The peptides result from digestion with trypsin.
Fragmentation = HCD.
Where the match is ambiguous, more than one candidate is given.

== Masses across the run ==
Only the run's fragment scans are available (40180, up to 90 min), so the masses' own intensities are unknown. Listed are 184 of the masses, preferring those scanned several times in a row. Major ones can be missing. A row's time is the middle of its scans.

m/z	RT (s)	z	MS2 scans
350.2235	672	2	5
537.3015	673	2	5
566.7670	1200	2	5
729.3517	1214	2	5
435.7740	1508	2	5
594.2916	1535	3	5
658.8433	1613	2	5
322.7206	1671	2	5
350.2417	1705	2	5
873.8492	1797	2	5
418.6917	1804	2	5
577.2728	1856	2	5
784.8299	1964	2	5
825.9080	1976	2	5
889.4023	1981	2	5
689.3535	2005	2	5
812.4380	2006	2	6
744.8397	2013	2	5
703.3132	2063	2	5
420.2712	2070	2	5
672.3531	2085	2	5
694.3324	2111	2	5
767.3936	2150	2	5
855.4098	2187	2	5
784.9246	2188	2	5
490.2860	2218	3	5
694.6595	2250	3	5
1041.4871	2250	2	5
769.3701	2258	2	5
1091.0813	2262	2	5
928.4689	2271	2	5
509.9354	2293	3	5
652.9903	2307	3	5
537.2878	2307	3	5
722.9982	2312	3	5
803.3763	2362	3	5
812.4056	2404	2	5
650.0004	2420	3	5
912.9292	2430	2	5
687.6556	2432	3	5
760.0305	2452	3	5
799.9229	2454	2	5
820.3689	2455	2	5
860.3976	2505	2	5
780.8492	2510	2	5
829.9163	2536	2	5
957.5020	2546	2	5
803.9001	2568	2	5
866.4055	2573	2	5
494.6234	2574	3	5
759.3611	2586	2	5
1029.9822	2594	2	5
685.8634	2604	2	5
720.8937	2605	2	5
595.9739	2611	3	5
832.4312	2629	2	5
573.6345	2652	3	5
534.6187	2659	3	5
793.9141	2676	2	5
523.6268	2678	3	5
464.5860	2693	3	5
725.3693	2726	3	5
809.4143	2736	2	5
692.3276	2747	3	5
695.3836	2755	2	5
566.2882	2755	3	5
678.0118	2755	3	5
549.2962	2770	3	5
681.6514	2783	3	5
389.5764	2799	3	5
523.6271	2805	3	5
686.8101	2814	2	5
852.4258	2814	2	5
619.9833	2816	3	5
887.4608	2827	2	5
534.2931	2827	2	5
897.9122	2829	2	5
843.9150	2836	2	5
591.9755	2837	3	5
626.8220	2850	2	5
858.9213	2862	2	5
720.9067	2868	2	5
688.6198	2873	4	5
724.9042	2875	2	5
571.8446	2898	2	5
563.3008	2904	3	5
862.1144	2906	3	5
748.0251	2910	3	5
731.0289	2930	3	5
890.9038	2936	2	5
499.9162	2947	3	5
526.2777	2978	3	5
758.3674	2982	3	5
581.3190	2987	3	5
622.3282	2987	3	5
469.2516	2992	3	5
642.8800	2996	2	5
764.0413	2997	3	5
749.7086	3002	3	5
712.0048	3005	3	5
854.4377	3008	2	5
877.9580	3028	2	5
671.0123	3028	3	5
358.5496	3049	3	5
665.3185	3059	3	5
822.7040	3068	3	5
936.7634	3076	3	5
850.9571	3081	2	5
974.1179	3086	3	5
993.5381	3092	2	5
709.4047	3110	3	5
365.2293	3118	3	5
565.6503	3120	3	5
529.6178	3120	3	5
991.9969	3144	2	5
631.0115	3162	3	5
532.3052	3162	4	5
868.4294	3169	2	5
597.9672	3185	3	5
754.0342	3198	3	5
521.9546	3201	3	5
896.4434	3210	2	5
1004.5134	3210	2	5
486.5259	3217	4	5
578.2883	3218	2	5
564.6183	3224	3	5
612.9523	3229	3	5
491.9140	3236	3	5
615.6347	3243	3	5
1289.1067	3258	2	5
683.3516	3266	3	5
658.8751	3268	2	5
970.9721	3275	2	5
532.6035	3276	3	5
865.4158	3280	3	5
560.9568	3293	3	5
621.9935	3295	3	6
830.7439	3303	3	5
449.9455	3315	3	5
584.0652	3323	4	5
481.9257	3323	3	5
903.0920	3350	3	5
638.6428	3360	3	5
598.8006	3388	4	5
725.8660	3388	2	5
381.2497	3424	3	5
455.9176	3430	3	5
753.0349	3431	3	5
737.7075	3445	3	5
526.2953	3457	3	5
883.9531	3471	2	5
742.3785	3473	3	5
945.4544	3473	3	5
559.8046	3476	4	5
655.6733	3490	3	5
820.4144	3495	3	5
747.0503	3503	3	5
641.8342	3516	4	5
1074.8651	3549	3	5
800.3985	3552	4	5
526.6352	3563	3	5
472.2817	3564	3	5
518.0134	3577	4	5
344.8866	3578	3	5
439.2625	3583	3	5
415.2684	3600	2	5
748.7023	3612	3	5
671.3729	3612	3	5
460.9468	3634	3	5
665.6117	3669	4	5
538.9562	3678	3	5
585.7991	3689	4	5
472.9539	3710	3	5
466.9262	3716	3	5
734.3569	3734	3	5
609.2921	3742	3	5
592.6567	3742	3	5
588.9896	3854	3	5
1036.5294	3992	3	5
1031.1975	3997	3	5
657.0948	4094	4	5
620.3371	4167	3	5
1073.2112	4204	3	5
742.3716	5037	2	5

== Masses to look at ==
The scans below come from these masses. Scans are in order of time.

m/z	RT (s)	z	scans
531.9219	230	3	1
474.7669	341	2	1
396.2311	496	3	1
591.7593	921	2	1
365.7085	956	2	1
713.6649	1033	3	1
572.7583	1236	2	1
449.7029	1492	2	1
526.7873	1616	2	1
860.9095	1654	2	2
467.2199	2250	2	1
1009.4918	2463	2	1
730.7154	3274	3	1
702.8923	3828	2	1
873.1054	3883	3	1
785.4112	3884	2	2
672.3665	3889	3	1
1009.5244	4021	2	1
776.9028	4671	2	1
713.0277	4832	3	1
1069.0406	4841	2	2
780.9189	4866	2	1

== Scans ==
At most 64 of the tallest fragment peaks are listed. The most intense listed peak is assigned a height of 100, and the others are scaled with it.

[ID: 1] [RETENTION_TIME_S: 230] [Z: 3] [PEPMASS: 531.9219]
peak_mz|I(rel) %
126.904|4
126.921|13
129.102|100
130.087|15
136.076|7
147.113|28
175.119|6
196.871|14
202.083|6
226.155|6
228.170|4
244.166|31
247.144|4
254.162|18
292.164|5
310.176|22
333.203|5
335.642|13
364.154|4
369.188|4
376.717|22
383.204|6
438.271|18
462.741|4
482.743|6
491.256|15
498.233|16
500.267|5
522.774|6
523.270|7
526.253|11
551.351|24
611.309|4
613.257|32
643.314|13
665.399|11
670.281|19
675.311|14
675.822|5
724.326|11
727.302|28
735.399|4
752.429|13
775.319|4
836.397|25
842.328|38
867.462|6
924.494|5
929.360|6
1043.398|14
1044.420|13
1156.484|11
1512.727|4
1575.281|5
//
Ion assignments:
mz,ion
147.113,y1 +K
310.176,y2 +Y
438.271,y3 +K
551.351,y4 +I
665.399,y5 +N
333.203,y5++
752.429,y6 +S
376.717,y6++
867.462,y7 +D
462.741,y8++ +G
491.256,y9++ +G
254.162,b2 +RP
383.204,b3 +E
498.233,b4 +D
613.257,b5 +D
670.281,b6 +G
335.642,b6++
727.302,b7 +G
364.154,b7++
842.328,b8 +D
929.360,b9 +S
1043.398,b10 +N
1156.484,b11 +I
724.326,b13++ +KY
129.102,y1-H2O
130.087,y1-NH3
292.164,y2-H2O
735.399,y6-NH3
482.743,y9-NH3++
526.253,parent-NH3+++
202.083,int. SN
136.076,imm(Y)
Possible sequences:
- RPEDDGGDSNIKYK | confident

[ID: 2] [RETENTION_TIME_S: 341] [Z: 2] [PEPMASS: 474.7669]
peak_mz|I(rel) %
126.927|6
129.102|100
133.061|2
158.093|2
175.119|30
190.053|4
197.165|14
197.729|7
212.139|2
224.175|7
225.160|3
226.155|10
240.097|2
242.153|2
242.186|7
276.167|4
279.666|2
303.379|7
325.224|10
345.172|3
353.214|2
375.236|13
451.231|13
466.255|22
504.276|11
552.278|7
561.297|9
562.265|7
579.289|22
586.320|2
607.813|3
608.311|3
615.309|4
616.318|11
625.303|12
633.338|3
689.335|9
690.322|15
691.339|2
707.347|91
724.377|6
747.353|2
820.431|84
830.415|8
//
Ion assignments:
mz,ion
175.119,y1 +R
451.231,y3 +FE
579.289,y4 +Q
707.347,y5 +Q
820.431,y6 +L
242.186,b2 +KL
158.093,y1-NH3
562.265,y4-NH3
689.335,y5-H2O
690.322,y5-NH3
345.172,y5-H2O++
224.175,b2-H2O
225.160,b2-NH3
353.214,b3-NH3
466.255,parent-NH3++
Possible sequences:
- KLQQFER | probable

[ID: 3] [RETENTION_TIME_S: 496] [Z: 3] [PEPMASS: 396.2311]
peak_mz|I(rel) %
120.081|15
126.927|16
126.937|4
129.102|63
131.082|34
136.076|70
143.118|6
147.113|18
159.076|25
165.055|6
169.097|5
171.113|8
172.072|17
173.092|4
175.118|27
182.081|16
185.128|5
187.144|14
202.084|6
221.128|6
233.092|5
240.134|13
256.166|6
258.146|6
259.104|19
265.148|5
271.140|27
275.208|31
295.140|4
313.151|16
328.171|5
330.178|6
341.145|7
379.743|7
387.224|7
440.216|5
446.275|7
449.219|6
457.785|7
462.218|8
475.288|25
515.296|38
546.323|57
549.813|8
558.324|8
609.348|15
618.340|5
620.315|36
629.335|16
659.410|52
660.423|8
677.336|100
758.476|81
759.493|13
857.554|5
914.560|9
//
Ion assignments:
mz,ion
147.113,y1 +K
275.208,y2 +K
475.288,y4 +AE
546.323,y5 +A
659.410,y6 +L
758.476,y7 +V
379.743,y7++
857.554,y8 +V
914.560,y9 +G
457.785,y9++
558.324,y11++ +SN
159.076,b2 +AS
129.102,y1-H2O
387.224,y3-NH3
265.148,y5-NH3++
549.813,y11-NH3++
131.082,a2
256.166,int. GVV
259.104,int. SNG
271.140,int. NGV
Possible sequences:
- ASNGVVLAAEKK | confident

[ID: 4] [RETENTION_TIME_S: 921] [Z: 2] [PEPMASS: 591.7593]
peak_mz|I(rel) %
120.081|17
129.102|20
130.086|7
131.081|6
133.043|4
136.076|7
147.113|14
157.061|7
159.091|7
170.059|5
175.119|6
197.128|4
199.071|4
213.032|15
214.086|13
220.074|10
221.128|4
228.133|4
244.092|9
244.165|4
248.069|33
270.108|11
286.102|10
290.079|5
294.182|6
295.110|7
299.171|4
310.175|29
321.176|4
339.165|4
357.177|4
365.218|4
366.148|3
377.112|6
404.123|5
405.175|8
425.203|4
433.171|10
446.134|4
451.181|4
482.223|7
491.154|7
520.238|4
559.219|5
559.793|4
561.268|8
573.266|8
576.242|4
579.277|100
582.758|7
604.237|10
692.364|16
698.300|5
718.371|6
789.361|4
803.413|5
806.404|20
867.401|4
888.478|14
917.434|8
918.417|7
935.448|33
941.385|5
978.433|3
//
Ion assignments:
mz,ion
147.113,y1 +K
310.175,y2 +Y
425.203,y3 +D
482.223,y4 +G
579.277,y5 +P
692.364,y6 +L
806.404,y7 +N
935.448,y8 +E
248.069,b2 +SC(cam)
377.112,b3 +E
491.154,b4 +N
604.237,b5 +L
129.102,y1-H2O
130.086,y1-NH3
561.268,y5-H2O
917.434,y8-H2O
918.417,y8-NH3
220.074,a2
576.242,a5
582.758,parent-H2O++
228.133,int. NL
244.092,int. EN
270.108,int. PGD
290.079,int. C(cam)E
339.165,int. ENL-H2O
357.177,int. ENL
404.123,int. C(cam)EN
433.171,int. PGDY
133.043,imm(C(cam))
136.076,imm(Y)
Possible sequences:
- SC(cam)ENLPGDYK | confident

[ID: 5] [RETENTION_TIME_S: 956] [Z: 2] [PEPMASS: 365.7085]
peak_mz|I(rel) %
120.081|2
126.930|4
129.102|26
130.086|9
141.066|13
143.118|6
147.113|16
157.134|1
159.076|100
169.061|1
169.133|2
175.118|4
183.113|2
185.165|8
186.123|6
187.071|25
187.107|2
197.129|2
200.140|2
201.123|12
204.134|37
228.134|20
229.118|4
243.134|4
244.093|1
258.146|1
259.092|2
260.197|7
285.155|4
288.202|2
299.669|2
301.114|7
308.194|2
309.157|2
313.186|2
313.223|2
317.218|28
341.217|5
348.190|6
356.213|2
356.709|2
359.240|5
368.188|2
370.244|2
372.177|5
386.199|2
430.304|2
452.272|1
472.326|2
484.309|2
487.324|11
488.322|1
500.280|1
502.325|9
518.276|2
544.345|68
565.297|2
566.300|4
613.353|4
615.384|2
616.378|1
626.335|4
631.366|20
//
Ion assignments:
mz,ion
147.113,y1 +K
204.134,y2 +G
317.218,y3 +I
430.304,y4 +I
487.324,y5 +G
544.345,y6 +G
615.384,y7 +A
308.194,y7++
187.071,b2 +DA
244.093,b3 +G
301.114,b4 +G
129.102,y1-H2O
130.086,y1-NH3
186.123,y2-H2O
187.107,y2-NH3
169.061,b2-H2O
159.076,a2
228.134,int. GGI
341.217,int. GGII
Possible sequences:
- DAGGIIGK | confident

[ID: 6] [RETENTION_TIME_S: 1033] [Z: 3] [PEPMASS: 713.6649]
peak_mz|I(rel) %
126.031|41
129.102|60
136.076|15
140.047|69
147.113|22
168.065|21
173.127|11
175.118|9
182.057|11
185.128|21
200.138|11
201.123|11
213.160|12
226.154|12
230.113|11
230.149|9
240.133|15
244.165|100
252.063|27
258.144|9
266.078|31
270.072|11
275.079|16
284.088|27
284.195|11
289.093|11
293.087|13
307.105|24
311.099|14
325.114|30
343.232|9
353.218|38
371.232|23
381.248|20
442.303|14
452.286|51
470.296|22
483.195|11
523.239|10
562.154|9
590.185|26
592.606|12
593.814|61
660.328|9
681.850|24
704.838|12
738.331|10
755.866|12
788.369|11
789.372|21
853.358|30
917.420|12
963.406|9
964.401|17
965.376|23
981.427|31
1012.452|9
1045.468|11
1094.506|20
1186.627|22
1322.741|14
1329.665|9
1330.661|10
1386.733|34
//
Ion assignments:
mz,ion
147.113,y1 +K
738.331,y6
853.358,y7 +D
981.427,y8 +Q
1094.506,y9 +L
200.138,b2 +AK
788.369,b7
1045.468,b9 +QE
523.239,b9++
129.102,y1-H2O
917.420,y8-CH4SO
963.406,y8-H2O
964.401,y8-NH3
Possible sequences:
- AKQNQAM(ox)QELQDEM(ox)DSLK | probable

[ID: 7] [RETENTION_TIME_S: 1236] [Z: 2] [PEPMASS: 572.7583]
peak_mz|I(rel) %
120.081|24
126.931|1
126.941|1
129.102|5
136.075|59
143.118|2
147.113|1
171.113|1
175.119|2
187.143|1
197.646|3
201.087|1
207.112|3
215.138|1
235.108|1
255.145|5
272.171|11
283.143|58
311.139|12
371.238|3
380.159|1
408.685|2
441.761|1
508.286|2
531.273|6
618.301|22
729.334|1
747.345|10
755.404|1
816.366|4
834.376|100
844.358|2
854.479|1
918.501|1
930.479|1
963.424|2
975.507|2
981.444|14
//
Ion assignments:
mz,ion
175.119,y1 +R
272.171,y2 +P
371.238,y3 +V
531.273,y4 +C(cam)
618.301,y5 +S
747.345,y6 +E
834.376,y7 +S
981.444,y8 +F
311.139,b2 +YF
255.145,y2-NH3
729.334,y6-H2O
816.366,y7-H2O
408.685,y7-H2O++
380.159,b3-H2O
283.143,a2
207.112,int. FS-CO
235.108,int. FS
120.081,imm(F)
136.075,imm(Y)
Possible sequences:
- YFSESC(cam)VPR | confident

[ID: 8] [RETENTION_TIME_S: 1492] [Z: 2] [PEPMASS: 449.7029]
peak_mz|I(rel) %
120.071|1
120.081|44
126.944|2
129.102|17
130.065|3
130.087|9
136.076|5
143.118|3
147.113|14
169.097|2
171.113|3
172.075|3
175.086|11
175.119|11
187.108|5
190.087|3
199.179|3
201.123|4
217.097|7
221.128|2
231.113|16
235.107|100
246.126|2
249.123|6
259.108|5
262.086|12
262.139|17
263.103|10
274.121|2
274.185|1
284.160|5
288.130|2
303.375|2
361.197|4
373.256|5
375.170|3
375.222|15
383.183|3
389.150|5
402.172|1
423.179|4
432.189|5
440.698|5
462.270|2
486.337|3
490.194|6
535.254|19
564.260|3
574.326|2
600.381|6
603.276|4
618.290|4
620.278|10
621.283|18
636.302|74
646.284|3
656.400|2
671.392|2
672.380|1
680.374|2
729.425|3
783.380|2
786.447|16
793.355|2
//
Ion assignments:
mz,ion
147.113,y1 +K
262.139,y2 +D
375.222,y3 +L
535.254,y4 +C(cam)
636.302,y5 +T
263.103,b2 +DF
129.102,y1-H2O
130.087,y1-NH3
618.290,y5-H2O
383.183,y6-H2O++
235.107,a2
440.698,parent-H2O++
221.128,int. FT-CO
231.113,int. FT-H2O
246.126,int. C(cam)L-CO
249.123,int. FT
262.086,int. TC(cam)
274.121,int. C(cam)L
375.170,int. TC(cam)L
389.150,int. C(cam)LD
490.194,int. TC(cam)LD
120.081,imm(F)
Possible sequences:
- DFTC(cam)LDK | probable

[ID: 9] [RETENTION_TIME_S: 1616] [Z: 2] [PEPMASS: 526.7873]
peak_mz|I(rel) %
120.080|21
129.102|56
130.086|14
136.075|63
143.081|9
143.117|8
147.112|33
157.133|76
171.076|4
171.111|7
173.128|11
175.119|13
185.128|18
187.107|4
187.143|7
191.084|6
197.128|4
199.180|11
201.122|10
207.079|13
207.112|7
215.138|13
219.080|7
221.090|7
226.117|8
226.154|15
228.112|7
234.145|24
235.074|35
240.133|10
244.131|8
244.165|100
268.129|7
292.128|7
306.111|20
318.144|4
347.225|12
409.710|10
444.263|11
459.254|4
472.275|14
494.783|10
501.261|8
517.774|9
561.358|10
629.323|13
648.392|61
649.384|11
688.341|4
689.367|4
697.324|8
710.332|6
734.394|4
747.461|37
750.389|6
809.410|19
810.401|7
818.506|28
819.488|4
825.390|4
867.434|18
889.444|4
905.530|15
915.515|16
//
Ion assignments:
mz,ion
147.112,y1 +K
234.145,y2 +S
347.225,y3 +L
561.358,y5 +TL
648.392,y6 +S
747.461,y7 +V
818.506,y8 +A
905.530,y9 +S
235.074,b2 +M(ox)S
306.111,b3 +A
129.102,y1-H2O
130.086,y1-NH3
444.263,y9-H2O++
171.076,b2-CH4SO
207.079,a2
494.783,parent-CH4SO++
517.774,parent-H2O++
Possible sequences:
- M(ox)SAVSTLLSK | confident

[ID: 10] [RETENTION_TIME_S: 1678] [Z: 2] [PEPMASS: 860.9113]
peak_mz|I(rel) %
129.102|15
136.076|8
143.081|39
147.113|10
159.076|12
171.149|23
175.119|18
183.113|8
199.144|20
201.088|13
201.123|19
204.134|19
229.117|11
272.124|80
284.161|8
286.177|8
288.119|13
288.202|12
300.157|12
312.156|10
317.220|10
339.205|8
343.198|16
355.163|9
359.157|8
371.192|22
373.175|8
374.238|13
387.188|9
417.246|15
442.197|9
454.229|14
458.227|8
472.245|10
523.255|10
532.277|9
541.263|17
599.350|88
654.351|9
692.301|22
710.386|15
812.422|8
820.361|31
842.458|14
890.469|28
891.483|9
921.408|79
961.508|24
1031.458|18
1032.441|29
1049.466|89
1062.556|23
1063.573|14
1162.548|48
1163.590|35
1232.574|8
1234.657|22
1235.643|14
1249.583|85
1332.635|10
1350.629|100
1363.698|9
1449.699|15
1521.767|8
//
Ion assignments:
mz,ion
175.119,y1 +R
288.202,y2 +L
417.246,y3 +E
532.277,y4 +D
692.301,y5 +C(cam)
820.361,y6 +Q
921.408,y7 +T
1049.466,y8 +Q
1162.548,y9 +L
1249.583,y10 +S
1350.629,y11 +T
1449.699,y12 +V
143.081,b2 +AA
272.124,b3 +E
371.192,b4 +V
472.245,b5 +T
1031.458,y8-H2O
1032.441,y8-NH3
454.229,b5-H2O
541.263,b6-H2O
654.351,b7-H2O
343.198,a4
183.113,int. VT-H2O
201.088,int. AE
201.123,int. VT
229.117,int. EV
300.157,int. AEV
Possible sequences:
- AAEVTSLQTQC(cam)DELR | confident
Likely also present: VVSAEATTAYQPQGLGK, 2+, precursor 860.45. Ions: y1 147.113, b2 199.144, y2 204.134, b3 286.177, y3 317.220, y4 374.238, y6 599.350, y8 890.469, y9 961.508, y10 1062.556

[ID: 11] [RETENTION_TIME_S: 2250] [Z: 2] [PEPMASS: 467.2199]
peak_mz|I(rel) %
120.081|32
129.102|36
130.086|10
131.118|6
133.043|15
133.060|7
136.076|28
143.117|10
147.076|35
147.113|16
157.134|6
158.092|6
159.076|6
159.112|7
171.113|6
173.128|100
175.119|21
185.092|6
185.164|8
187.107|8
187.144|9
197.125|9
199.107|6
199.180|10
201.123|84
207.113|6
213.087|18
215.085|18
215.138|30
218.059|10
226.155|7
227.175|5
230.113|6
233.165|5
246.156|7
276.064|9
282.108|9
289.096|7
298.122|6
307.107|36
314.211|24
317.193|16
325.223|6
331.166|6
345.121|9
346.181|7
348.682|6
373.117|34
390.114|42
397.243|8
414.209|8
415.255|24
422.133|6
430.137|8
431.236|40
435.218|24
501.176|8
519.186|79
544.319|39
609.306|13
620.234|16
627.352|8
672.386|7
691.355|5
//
Ion assignments:
mz,ion
147.076,y2 +GA
307.107,y3 +C(cam)
422.133,y4 +D
519.186,y5 +P
620.234,y6 +T
201.123,b2 +SL
415.255,b4 +LT
289.096,y3-H2O
501.176,y5-H2O
397.243,b4-H2O
173.128,a2
373.117,int. PDC(cam)
430.137,int. PDC(cam)G
133.043,imm(C(cam))
Possible sequences:
- SLLTPDC(cam)GA | confident

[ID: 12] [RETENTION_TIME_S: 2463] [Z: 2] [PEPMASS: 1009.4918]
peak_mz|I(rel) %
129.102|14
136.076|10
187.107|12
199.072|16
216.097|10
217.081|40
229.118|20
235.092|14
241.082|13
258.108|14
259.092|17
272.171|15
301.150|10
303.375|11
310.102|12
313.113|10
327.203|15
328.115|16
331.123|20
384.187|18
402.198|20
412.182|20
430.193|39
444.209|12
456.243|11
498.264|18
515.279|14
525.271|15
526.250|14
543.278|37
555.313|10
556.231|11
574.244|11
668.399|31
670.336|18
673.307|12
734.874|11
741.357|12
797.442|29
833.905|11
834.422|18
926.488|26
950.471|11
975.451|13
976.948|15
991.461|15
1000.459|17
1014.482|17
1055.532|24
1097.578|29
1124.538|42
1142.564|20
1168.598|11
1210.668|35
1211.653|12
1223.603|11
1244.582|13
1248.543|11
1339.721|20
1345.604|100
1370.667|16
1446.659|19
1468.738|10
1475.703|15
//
Ion assignments:
mz,ion
235.092,y2 +ES
1475.703,y13
217.081,b2 +ES
331.123,b3 +N
430.193,b4 +V
543.278,b5 +L
1097.578,b10
1210.668,b11 +I
1339.721,b12 +E
1468.738,b13 +E
734.874,b13++
199.072,b2-H2O
313.113,b3-H2O
412.182,b4-H2O
525.271,b5-H2O
526.250,b5-NH3
833.905,b15-H2O++
402.198,a4
515.279,a5
301.150,int. SNV
327.203,int. NVL
456.243,int. PTKE
555.313,int. PTKEV
668.399,int. PTKEVI
Possible sequences:
- ESNVLPTKEVIEEESVES | confident

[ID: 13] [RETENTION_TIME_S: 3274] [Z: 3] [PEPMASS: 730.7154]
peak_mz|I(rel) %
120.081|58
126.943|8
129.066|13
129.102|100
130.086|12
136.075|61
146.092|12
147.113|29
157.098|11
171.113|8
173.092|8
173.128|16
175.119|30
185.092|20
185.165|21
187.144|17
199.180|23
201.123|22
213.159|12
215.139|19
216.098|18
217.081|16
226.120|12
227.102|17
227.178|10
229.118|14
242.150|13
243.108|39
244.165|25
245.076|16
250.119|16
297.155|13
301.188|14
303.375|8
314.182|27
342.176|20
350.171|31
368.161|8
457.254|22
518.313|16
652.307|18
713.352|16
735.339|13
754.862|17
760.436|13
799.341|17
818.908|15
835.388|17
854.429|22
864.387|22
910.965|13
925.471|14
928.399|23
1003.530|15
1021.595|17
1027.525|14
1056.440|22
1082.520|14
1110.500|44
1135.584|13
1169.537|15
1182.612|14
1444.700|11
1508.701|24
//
Ion assignments:
mz,ion
175.119,y1 +R
652.307,y5
799.341,y6 +M(ox)
1056.440,y8 +QE
1169.537,y9 +L
1508.701,y12 +PEI
754.862,y12++
818.908,y13++ +K
129.066,b2 +AG
243.108,b3 +N
342.176,b4 +V
1021.595,b10
735.339,y6-CH4SO
864.387,y7-CH4SO
1444.700,y12-CH4SO
314.182,a4
136.075,imm(Y)
Possible sequences:
- AGNVVLKPEILQEM(ox)QDYAR | confident

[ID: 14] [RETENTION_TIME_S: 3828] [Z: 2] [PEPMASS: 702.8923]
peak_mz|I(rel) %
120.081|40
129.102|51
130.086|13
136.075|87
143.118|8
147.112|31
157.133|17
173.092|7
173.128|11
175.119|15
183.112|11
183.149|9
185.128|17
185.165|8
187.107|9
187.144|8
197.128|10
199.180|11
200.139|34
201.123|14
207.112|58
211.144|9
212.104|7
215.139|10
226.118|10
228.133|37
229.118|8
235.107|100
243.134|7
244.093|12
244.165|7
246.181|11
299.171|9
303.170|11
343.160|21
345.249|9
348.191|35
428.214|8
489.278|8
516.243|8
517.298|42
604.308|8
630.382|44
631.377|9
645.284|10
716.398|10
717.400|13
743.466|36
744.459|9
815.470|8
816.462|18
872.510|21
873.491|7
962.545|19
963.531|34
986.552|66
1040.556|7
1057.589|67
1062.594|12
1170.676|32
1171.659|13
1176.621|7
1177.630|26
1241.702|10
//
Ion assignments:
mz,ion
147.112,y1 +K
246.181,y2 +V
345.249,y3 +V
517.298,y5 +GD
630.382,y6 +L
743.466,y7 +L
872.510,y8 +E
986.552,y9 +N
1057.589,y10 +A
1170.676,y11 +L
1241.702,y12 +A
235.107,b2 +YA
348.191,b3 +L
129.102,y1-H2O
130.086,y1-NH3
1040.556,y10-NH3
516.243,b5-NH3
645.284,b6-NH3
207.112,a2
157.133,int. AL-CO
185.128,int. AL
215.139,int. EL-CO
243.134,int. EL
244.093,int. NE
299.171,int. LAN
428.214,int. LANE
136.075,imm(Y)
Possible sequences:
- YALANELLGDVVK | confident
Likely also present: NLDVFVLDNSLR, 2+, precursor 702.88. Ions: y1 175.119, b2 228.133, b3 343.160, y4 489.278, y5 604.308, y7 816.462, y8 963.531, y9 1062.594

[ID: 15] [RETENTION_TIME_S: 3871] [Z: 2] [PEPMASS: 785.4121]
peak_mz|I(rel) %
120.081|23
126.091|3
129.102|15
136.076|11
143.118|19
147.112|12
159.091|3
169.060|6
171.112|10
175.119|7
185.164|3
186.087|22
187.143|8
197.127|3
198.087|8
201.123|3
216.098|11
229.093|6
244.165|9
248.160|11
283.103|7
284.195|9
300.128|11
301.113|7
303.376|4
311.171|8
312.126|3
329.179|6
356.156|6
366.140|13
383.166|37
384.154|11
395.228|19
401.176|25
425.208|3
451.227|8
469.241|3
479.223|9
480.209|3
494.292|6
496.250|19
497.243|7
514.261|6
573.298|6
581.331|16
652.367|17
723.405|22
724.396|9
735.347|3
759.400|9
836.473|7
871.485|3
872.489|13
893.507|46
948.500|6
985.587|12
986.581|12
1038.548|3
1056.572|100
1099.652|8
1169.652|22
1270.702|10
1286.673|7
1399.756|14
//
Ion assignments:
mz,ion
147.112,y1 +K
248.160,y2 +T
395.228,y3 +F
494.292,y4 +V
581.331,y5 +S
652.367,y6 +A
723.405,y7 +A
836.473,y8 +L
893.507,y9 +G
1056.572,y10 +Y
1169.652,y11 +I
1270.702,y12 +T
186.087,b2 +AN
300.128,b3 +N
401.176,b4 +T
514.261,b5 +I
129.102,y1-H2O
1038.548,y10-H2O
169.060,b2-NH3
283.103,b3-NH3
383.166,b4-H2O
384.154,b4-NH3
496.250,b5-H2O
143.118,int. GL-CO
171.112,int. GL
198.087,int. NT-H2O
216.098,int. NT
229.093,int. NN
311.171,int. NTI-H2O
329.179,int. NTI
120.081,imm(F)
136.076,imm(Y)
Possible sequences:
- ANNTIYGLAASVFTK | probable

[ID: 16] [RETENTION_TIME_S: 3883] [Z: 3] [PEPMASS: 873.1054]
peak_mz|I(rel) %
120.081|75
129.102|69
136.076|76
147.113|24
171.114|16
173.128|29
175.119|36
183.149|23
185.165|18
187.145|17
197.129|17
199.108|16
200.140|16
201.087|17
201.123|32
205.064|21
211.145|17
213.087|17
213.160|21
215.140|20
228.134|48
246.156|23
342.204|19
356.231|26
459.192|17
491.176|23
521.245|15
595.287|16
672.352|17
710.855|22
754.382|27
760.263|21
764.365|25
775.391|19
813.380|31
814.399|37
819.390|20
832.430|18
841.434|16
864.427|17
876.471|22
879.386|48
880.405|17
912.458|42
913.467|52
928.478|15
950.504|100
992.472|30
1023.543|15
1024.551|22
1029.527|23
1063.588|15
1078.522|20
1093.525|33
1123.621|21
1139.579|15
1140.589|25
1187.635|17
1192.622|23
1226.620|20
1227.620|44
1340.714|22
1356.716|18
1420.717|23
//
Ion assignments:
mz,ion
175.119,y1 +R
246.156,y2 +A
764.365,y6
879.386,y7 +D
992.472,y8 +L
1093.525,y9 +T
200.140,b2 +KA
356.231,b4 +GV
876.471,b8
1187.635,b11 +PTL
928.478,y8-CH4SO
1029.527,y9-CH4SO
120.081,b3-H2O++
672.352,b13-H2O++
754.382,b14-NH3++
228.134,int. AGV
521.245,int. PYM(ox)L
136.076,imm(Y)
Possible sequences:
- KAGVPYM(ox)LPTLSSYTLDEM(ox)LEAR | probable

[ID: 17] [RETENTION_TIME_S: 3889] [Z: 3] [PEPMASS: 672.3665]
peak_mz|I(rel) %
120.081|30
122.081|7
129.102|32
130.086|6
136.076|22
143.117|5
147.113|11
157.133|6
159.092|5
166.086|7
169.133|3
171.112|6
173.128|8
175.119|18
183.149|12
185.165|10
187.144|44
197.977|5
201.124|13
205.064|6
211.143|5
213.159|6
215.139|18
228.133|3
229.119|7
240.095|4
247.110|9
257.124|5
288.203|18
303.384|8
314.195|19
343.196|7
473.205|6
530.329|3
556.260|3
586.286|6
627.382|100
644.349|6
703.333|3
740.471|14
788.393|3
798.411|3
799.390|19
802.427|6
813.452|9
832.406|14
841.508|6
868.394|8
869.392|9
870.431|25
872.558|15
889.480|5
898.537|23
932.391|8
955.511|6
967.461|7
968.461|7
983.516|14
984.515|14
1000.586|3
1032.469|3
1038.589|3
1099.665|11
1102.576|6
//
Ion assignments:
mz,ion
175.119,y1 +R
288.203,y2 +I
530.329,y4 +LE
627.382,y5 +P
314.195,y5++
740.471,y6 +I
841.508,y7 +T
898.537,y8 +G
215.139,b2 +TI
343.196,b3 +Q
1038.589,y10-CH4SO
187.144,a2
Possible sequences:
- TIQQTIDLGM(ox)GTIPLEIR | confident

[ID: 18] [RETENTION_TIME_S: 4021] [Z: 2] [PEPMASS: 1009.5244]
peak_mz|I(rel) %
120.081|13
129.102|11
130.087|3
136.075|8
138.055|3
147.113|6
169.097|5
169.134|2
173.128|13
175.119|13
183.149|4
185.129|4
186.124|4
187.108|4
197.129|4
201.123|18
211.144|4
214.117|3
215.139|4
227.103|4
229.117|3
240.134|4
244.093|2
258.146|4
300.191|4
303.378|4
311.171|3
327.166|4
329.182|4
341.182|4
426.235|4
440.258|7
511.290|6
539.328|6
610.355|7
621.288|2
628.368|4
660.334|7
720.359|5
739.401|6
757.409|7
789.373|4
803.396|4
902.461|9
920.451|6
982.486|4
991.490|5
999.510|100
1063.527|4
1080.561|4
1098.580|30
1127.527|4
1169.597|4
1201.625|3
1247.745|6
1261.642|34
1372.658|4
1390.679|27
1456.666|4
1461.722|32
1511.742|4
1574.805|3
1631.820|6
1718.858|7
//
Ion assignments:
mz,ion
175.119,y1 +R
660.334,y5
789.373,y6 +E
902.461,y7 +L
999.510,y8 +P
1098.580,y9 +V
1261.642,y10 +Y
1390.679,y11 +E
1461.722,y12 +A
1574.805,y13 +L
1631.820,y14 +G
1718.858,y15 +S
201.123,b2 +TV
300.191,b3 +V
628.368,b7
757.409,b8 +E
982.486,y8-NH3
1080.561,y9-H2O
426.235,b5-H2O
610.355,b7-H2O
739.401,b8-H2O
173.128,a2
169.097,int. VS-H2O
169.134,int. VP-CO
183.149,int. PL-CO
185.129,int. LA
187.108,int. VS
197.129,int. VP
211.144,int. PL
240.134,int. SGL-H2O
244.093,int. QD
258.146,int. SGL
329.182,int. SGLA
136.075,imm(Y)
Possible sequences:
- TVVSGLAEYVPLEELQDR | confident

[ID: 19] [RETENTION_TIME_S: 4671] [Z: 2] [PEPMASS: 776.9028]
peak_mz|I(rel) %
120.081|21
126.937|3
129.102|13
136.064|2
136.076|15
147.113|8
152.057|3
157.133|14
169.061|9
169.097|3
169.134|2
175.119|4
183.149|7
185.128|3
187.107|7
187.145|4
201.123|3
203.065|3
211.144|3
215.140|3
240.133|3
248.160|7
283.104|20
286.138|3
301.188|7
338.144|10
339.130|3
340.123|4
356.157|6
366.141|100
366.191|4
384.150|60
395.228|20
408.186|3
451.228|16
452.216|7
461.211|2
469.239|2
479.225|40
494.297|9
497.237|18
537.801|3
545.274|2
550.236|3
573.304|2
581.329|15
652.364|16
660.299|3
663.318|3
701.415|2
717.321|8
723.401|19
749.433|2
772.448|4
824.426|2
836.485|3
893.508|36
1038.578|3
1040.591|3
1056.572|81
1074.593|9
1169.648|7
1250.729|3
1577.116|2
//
Compared with scan 15, this peptide measures about 17.02 Da lighter. Recurring here: that scan's y4, y5, y6, y7, y8, y9, y10 and y11. Shifted by that mass: scan 15's b3 to 283.104, b4 to 384.150, b5 to 497.237.
Ion assignments:
mz,ion
147.113,y1 +K
248.160,y2 +T
395.228,y3 +F
494.297,y4 +V
581.329,y5 +S
652.364,y6 +A
723.401,y7 +A
836.485,y8 +L
893.508,y9 +G
1056.572,y10 +Y
1169.648,y11 +I
169.061,b2 +AN(-nh3)
283.104,b3 +N
384.150,b4 +T
497.237,b5 +I
660.299,b6 +Y
717.321,b7 +G
129.102,y1-H2O
366.141,b4-H2O
479.225,b5-H2O
356.157,a4
469.239,a5
157.133,int. LA-CO
169.097,int. SV-H2O
185.128,int. LA
187.107,int. SV
187.145,int. TI-CO
215.140,int. TI
120.081,imm(F)
136.076,imm(Y)
Possible sequences:
- AN(-nh3)NTIYGLAASVFTK | possible
- ANN(-nh3)TIYGLAASVFTK | unlikely
Same sequence; the site is what is uncertain.

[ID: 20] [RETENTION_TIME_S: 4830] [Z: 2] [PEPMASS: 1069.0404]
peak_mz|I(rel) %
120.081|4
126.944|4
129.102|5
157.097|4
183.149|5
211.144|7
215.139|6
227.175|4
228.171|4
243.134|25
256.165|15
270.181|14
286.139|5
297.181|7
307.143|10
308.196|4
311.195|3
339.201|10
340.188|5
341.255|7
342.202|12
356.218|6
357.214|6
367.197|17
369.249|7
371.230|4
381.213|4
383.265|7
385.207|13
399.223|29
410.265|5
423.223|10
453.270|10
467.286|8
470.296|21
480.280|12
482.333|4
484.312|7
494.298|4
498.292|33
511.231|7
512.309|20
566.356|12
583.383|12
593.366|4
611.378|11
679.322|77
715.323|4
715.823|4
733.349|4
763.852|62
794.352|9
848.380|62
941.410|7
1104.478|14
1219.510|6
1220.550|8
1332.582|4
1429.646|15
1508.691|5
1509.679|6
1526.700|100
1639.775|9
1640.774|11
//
Ion assignments:
mz,ion
307.143,y2 +C(cam)K
511.231,y4 +GF
679.322,y6 +PA
794.352,y7 +D
941.410,y8 +F
1104.478,y9 +Y
1219.510,y10 +D
1332.582,y11 +L
1429.646,y12 +P
715.323,y12++
1526.700,y13 +P
763.852,y13++
1639.775,y14 +L
243.134,b2 +LE
342.202,b3 +V
399.223,b4 +G
498.292,b5 +V
611.378,b6 +L
129.102,y1-H2O
1508.691,y13-H2O
1509.679,y13-NH3
381.213,b4-H2O
480.280,b5-H2O
593.366,b6-H2O
215.139,a2
371.230,a4
470.296,a5
583.383,a6
157.097,int. VG
183.149,int. LP-CO
211.144,int. LP
256.165,int. VGV
270.181,int. GVL
286.139,int. EVG
308.196,int. LPP
369.249,int. VGVL
385.207,int. EVGV
423.223,int. PPLD
120.081,imm(F)
715.823,y12++ isotope
1640.774,y14 isotope
Possible sequences:
- LEVGVLPPLDYFDPAGFC(cam)K | confident

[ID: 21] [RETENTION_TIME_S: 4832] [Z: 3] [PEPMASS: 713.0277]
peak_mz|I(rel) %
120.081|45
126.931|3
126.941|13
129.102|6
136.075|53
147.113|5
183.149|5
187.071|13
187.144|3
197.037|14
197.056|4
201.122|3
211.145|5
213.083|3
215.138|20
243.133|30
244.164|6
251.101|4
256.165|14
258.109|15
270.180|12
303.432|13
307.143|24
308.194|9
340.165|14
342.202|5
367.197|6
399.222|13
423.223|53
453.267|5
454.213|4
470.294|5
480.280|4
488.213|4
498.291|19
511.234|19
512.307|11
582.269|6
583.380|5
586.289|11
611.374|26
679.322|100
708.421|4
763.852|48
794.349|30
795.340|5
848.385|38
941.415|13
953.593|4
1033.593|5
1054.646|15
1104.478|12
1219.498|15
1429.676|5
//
The same neutral mass as scan 20, in a different charge state and at about the same time. Recurring here: that scan's y2, y4, y6, y7, y8, y9, y10 and y13++.
Ion assignments:
mz,ion
147.113,y1 +K
307.143,y2 +C(cam)
454.213,y3 +F
511.234,y4 +G
582.269,y5 +A
679.322,y6 +P
340.165,y6++
794.349,y7 +D
941.415,y8 +F
1104.478,y9 +Y
1219.498,y10 +D
763.852,y13++ +PPL
243.133,b2 +LE
342.202,b3 +V
399.222,b4 +G
498.291,b5 +V
611.374,b6 +L
708.421,b7 +P
1033.593,b10 +PLD
129.102,y1-H2O
480.280,b5-H2O
215.138,a2
470.294,a5
583.380,a6
183.149,int. LP-CO
211.145,int. LP
256.165,int. VGV
270.180,int. GVL
308.194,int. LPP
423.223,int. PPLD
586.289,int. PPLDY
120.081,imm(F)
136.075,imm(Y)
Possible sequences:
- LEVGVLPPLDYFDPAGFC(cam)K | confident

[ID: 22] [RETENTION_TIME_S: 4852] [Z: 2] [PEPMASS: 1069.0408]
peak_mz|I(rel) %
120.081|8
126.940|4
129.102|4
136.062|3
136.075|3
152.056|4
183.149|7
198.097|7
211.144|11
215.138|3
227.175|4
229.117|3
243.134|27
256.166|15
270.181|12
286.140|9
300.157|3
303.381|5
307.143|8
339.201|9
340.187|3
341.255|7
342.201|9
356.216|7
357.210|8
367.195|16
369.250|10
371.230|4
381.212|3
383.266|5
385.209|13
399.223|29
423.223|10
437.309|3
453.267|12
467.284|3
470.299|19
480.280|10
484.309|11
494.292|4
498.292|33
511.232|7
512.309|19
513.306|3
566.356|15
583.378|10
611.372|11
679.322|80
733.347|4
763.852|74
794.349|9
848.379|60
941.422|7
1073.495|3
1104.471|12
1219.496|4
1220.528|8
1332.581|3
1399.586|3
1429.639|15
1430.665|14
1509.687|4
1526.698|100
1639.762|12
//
Same precursor as scan 20 and at about the same time. The peaks in common include scan 20's y7, y8, y9, y10, y11, y12, y13 and y13++.
Ion assignments:
mz,ion
307.143,y2 +C(cam)K
511.232,y4 +GF
679.322,y6 +PA
794.349,y7 +D
941.422,y8 +F
1104.471,y9 +Y
1219.496,y10 +D
1332.581,y11 +L
1429.639,y12 +P
1526.698,y13 +P
763.852,y13++
243.134,b2 +LE
342.201,b3 +V
399.223,b4 +G
498.292,b5 +V
611.372,b6 +L
129.102,y1-H2O
381.212,b4-H2O
480.280,b5-H2O
215.138,a2
371.230,a4
470.299,a5
583.378,a6
183.149,int. LP-CO
211.144,int. LP
229.117,int. EV
256.166,int. VGV
270.181,int. GVL
286.140,int. EVG
369.250,int. VGVL
385.209,int. EVGV
423.223,int. PPLD
120.081,imm(F)
136.075,imm(Y)
Possible sequences:
- LEVGVLPPLDYFDPAGFC(cam)K | confident

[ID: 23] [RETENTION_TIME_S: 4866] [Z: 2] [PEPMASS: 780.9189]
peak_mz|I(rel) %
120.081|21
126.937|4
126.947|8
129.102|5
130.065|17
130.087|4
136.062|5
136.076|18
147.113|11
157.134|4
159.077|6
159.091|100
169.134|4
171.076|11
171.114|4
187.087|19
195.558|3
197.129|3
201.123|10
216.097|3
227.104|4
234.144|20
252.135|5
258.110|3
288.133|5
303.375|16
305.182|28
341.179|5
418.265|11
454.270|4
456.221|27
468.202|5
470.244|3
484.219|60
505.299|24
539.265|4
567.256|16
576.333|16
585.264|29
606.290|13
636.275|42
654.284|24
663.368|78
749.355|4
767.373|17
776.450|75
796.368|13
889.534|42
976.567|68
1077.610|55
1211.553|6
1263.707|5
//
Ion assignments:
mz,ion
147.113,y1 +K
234.144,y2 +S
305.182,y3 +A
418.265,y4 +I
505.299,y5 +S
576.333,y6 +A
663.368,y7 +S
776.450,y8 +I
889.534,y9 +L
976.567,y10 +S
1077.610,y11 +T
1263.707,y12 +W
484.219,b4
585.264,b5 +T
129.102,y1-H2O
130.087,y1-NH3
567.256,b5-H2O
654.284,b6-H2O
767.373,b7-H2O
171.076,a2
456.221,a4
159.077,int. SA
201.123,int. SL
288.133,int. WT
159.091,imm(W)
Possible sequences:
- (pyro)-QSVWTSLISASIASK | confident

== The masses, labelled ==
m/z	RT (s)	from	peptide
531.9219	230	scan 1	RPEDDGGDSNIKYK
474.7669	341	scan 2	KLQQFER
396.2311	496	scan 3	ASNGVVLAAEKK
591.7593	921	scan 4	SC(cam)ENLPGDYK
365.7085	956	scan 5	DAGGIIGK
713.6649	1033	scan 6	AKQNQAM(ox)QELQDEM(ox)DSLK
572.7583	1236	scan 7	YFSESC(cam)VPR
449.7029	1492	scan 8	DFTC(cam)LDK
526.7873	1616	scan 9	M(ox)SAVSTLLSK
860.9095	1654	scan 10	AAEVTSLQTQC(cam)DELR
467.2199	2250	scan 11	SLLTPDC(cam)GA
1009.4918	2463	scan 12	ESNVLPTKEVIEEESVES
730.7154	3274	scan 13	AGNVVLKPEILQEM(ox)QDYAR
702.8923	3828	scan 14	YALANELLGDVVK
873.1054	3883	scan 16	KAGVPYM(ox)LPTLSSYTLDEM(ox)LEAR
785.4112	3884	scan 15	ANNTIYGLAASVFTK
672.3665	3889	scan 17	TIQQTIDLGM(ox)GTIPLEIR
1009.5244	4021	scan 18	TVVSGLAEYVPLEELQDR
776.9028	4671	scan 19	AN(-nh3)NTIYGLAASVFTK (uncertain)
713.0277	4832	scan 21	LEVGVLPPLDYFDPAGFC(cam)K
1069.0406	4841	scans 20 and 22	LEVGVLPPLDYFDPAGFC(cam)K
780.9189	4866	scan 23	(pyro)-QSVWTSLISASIASK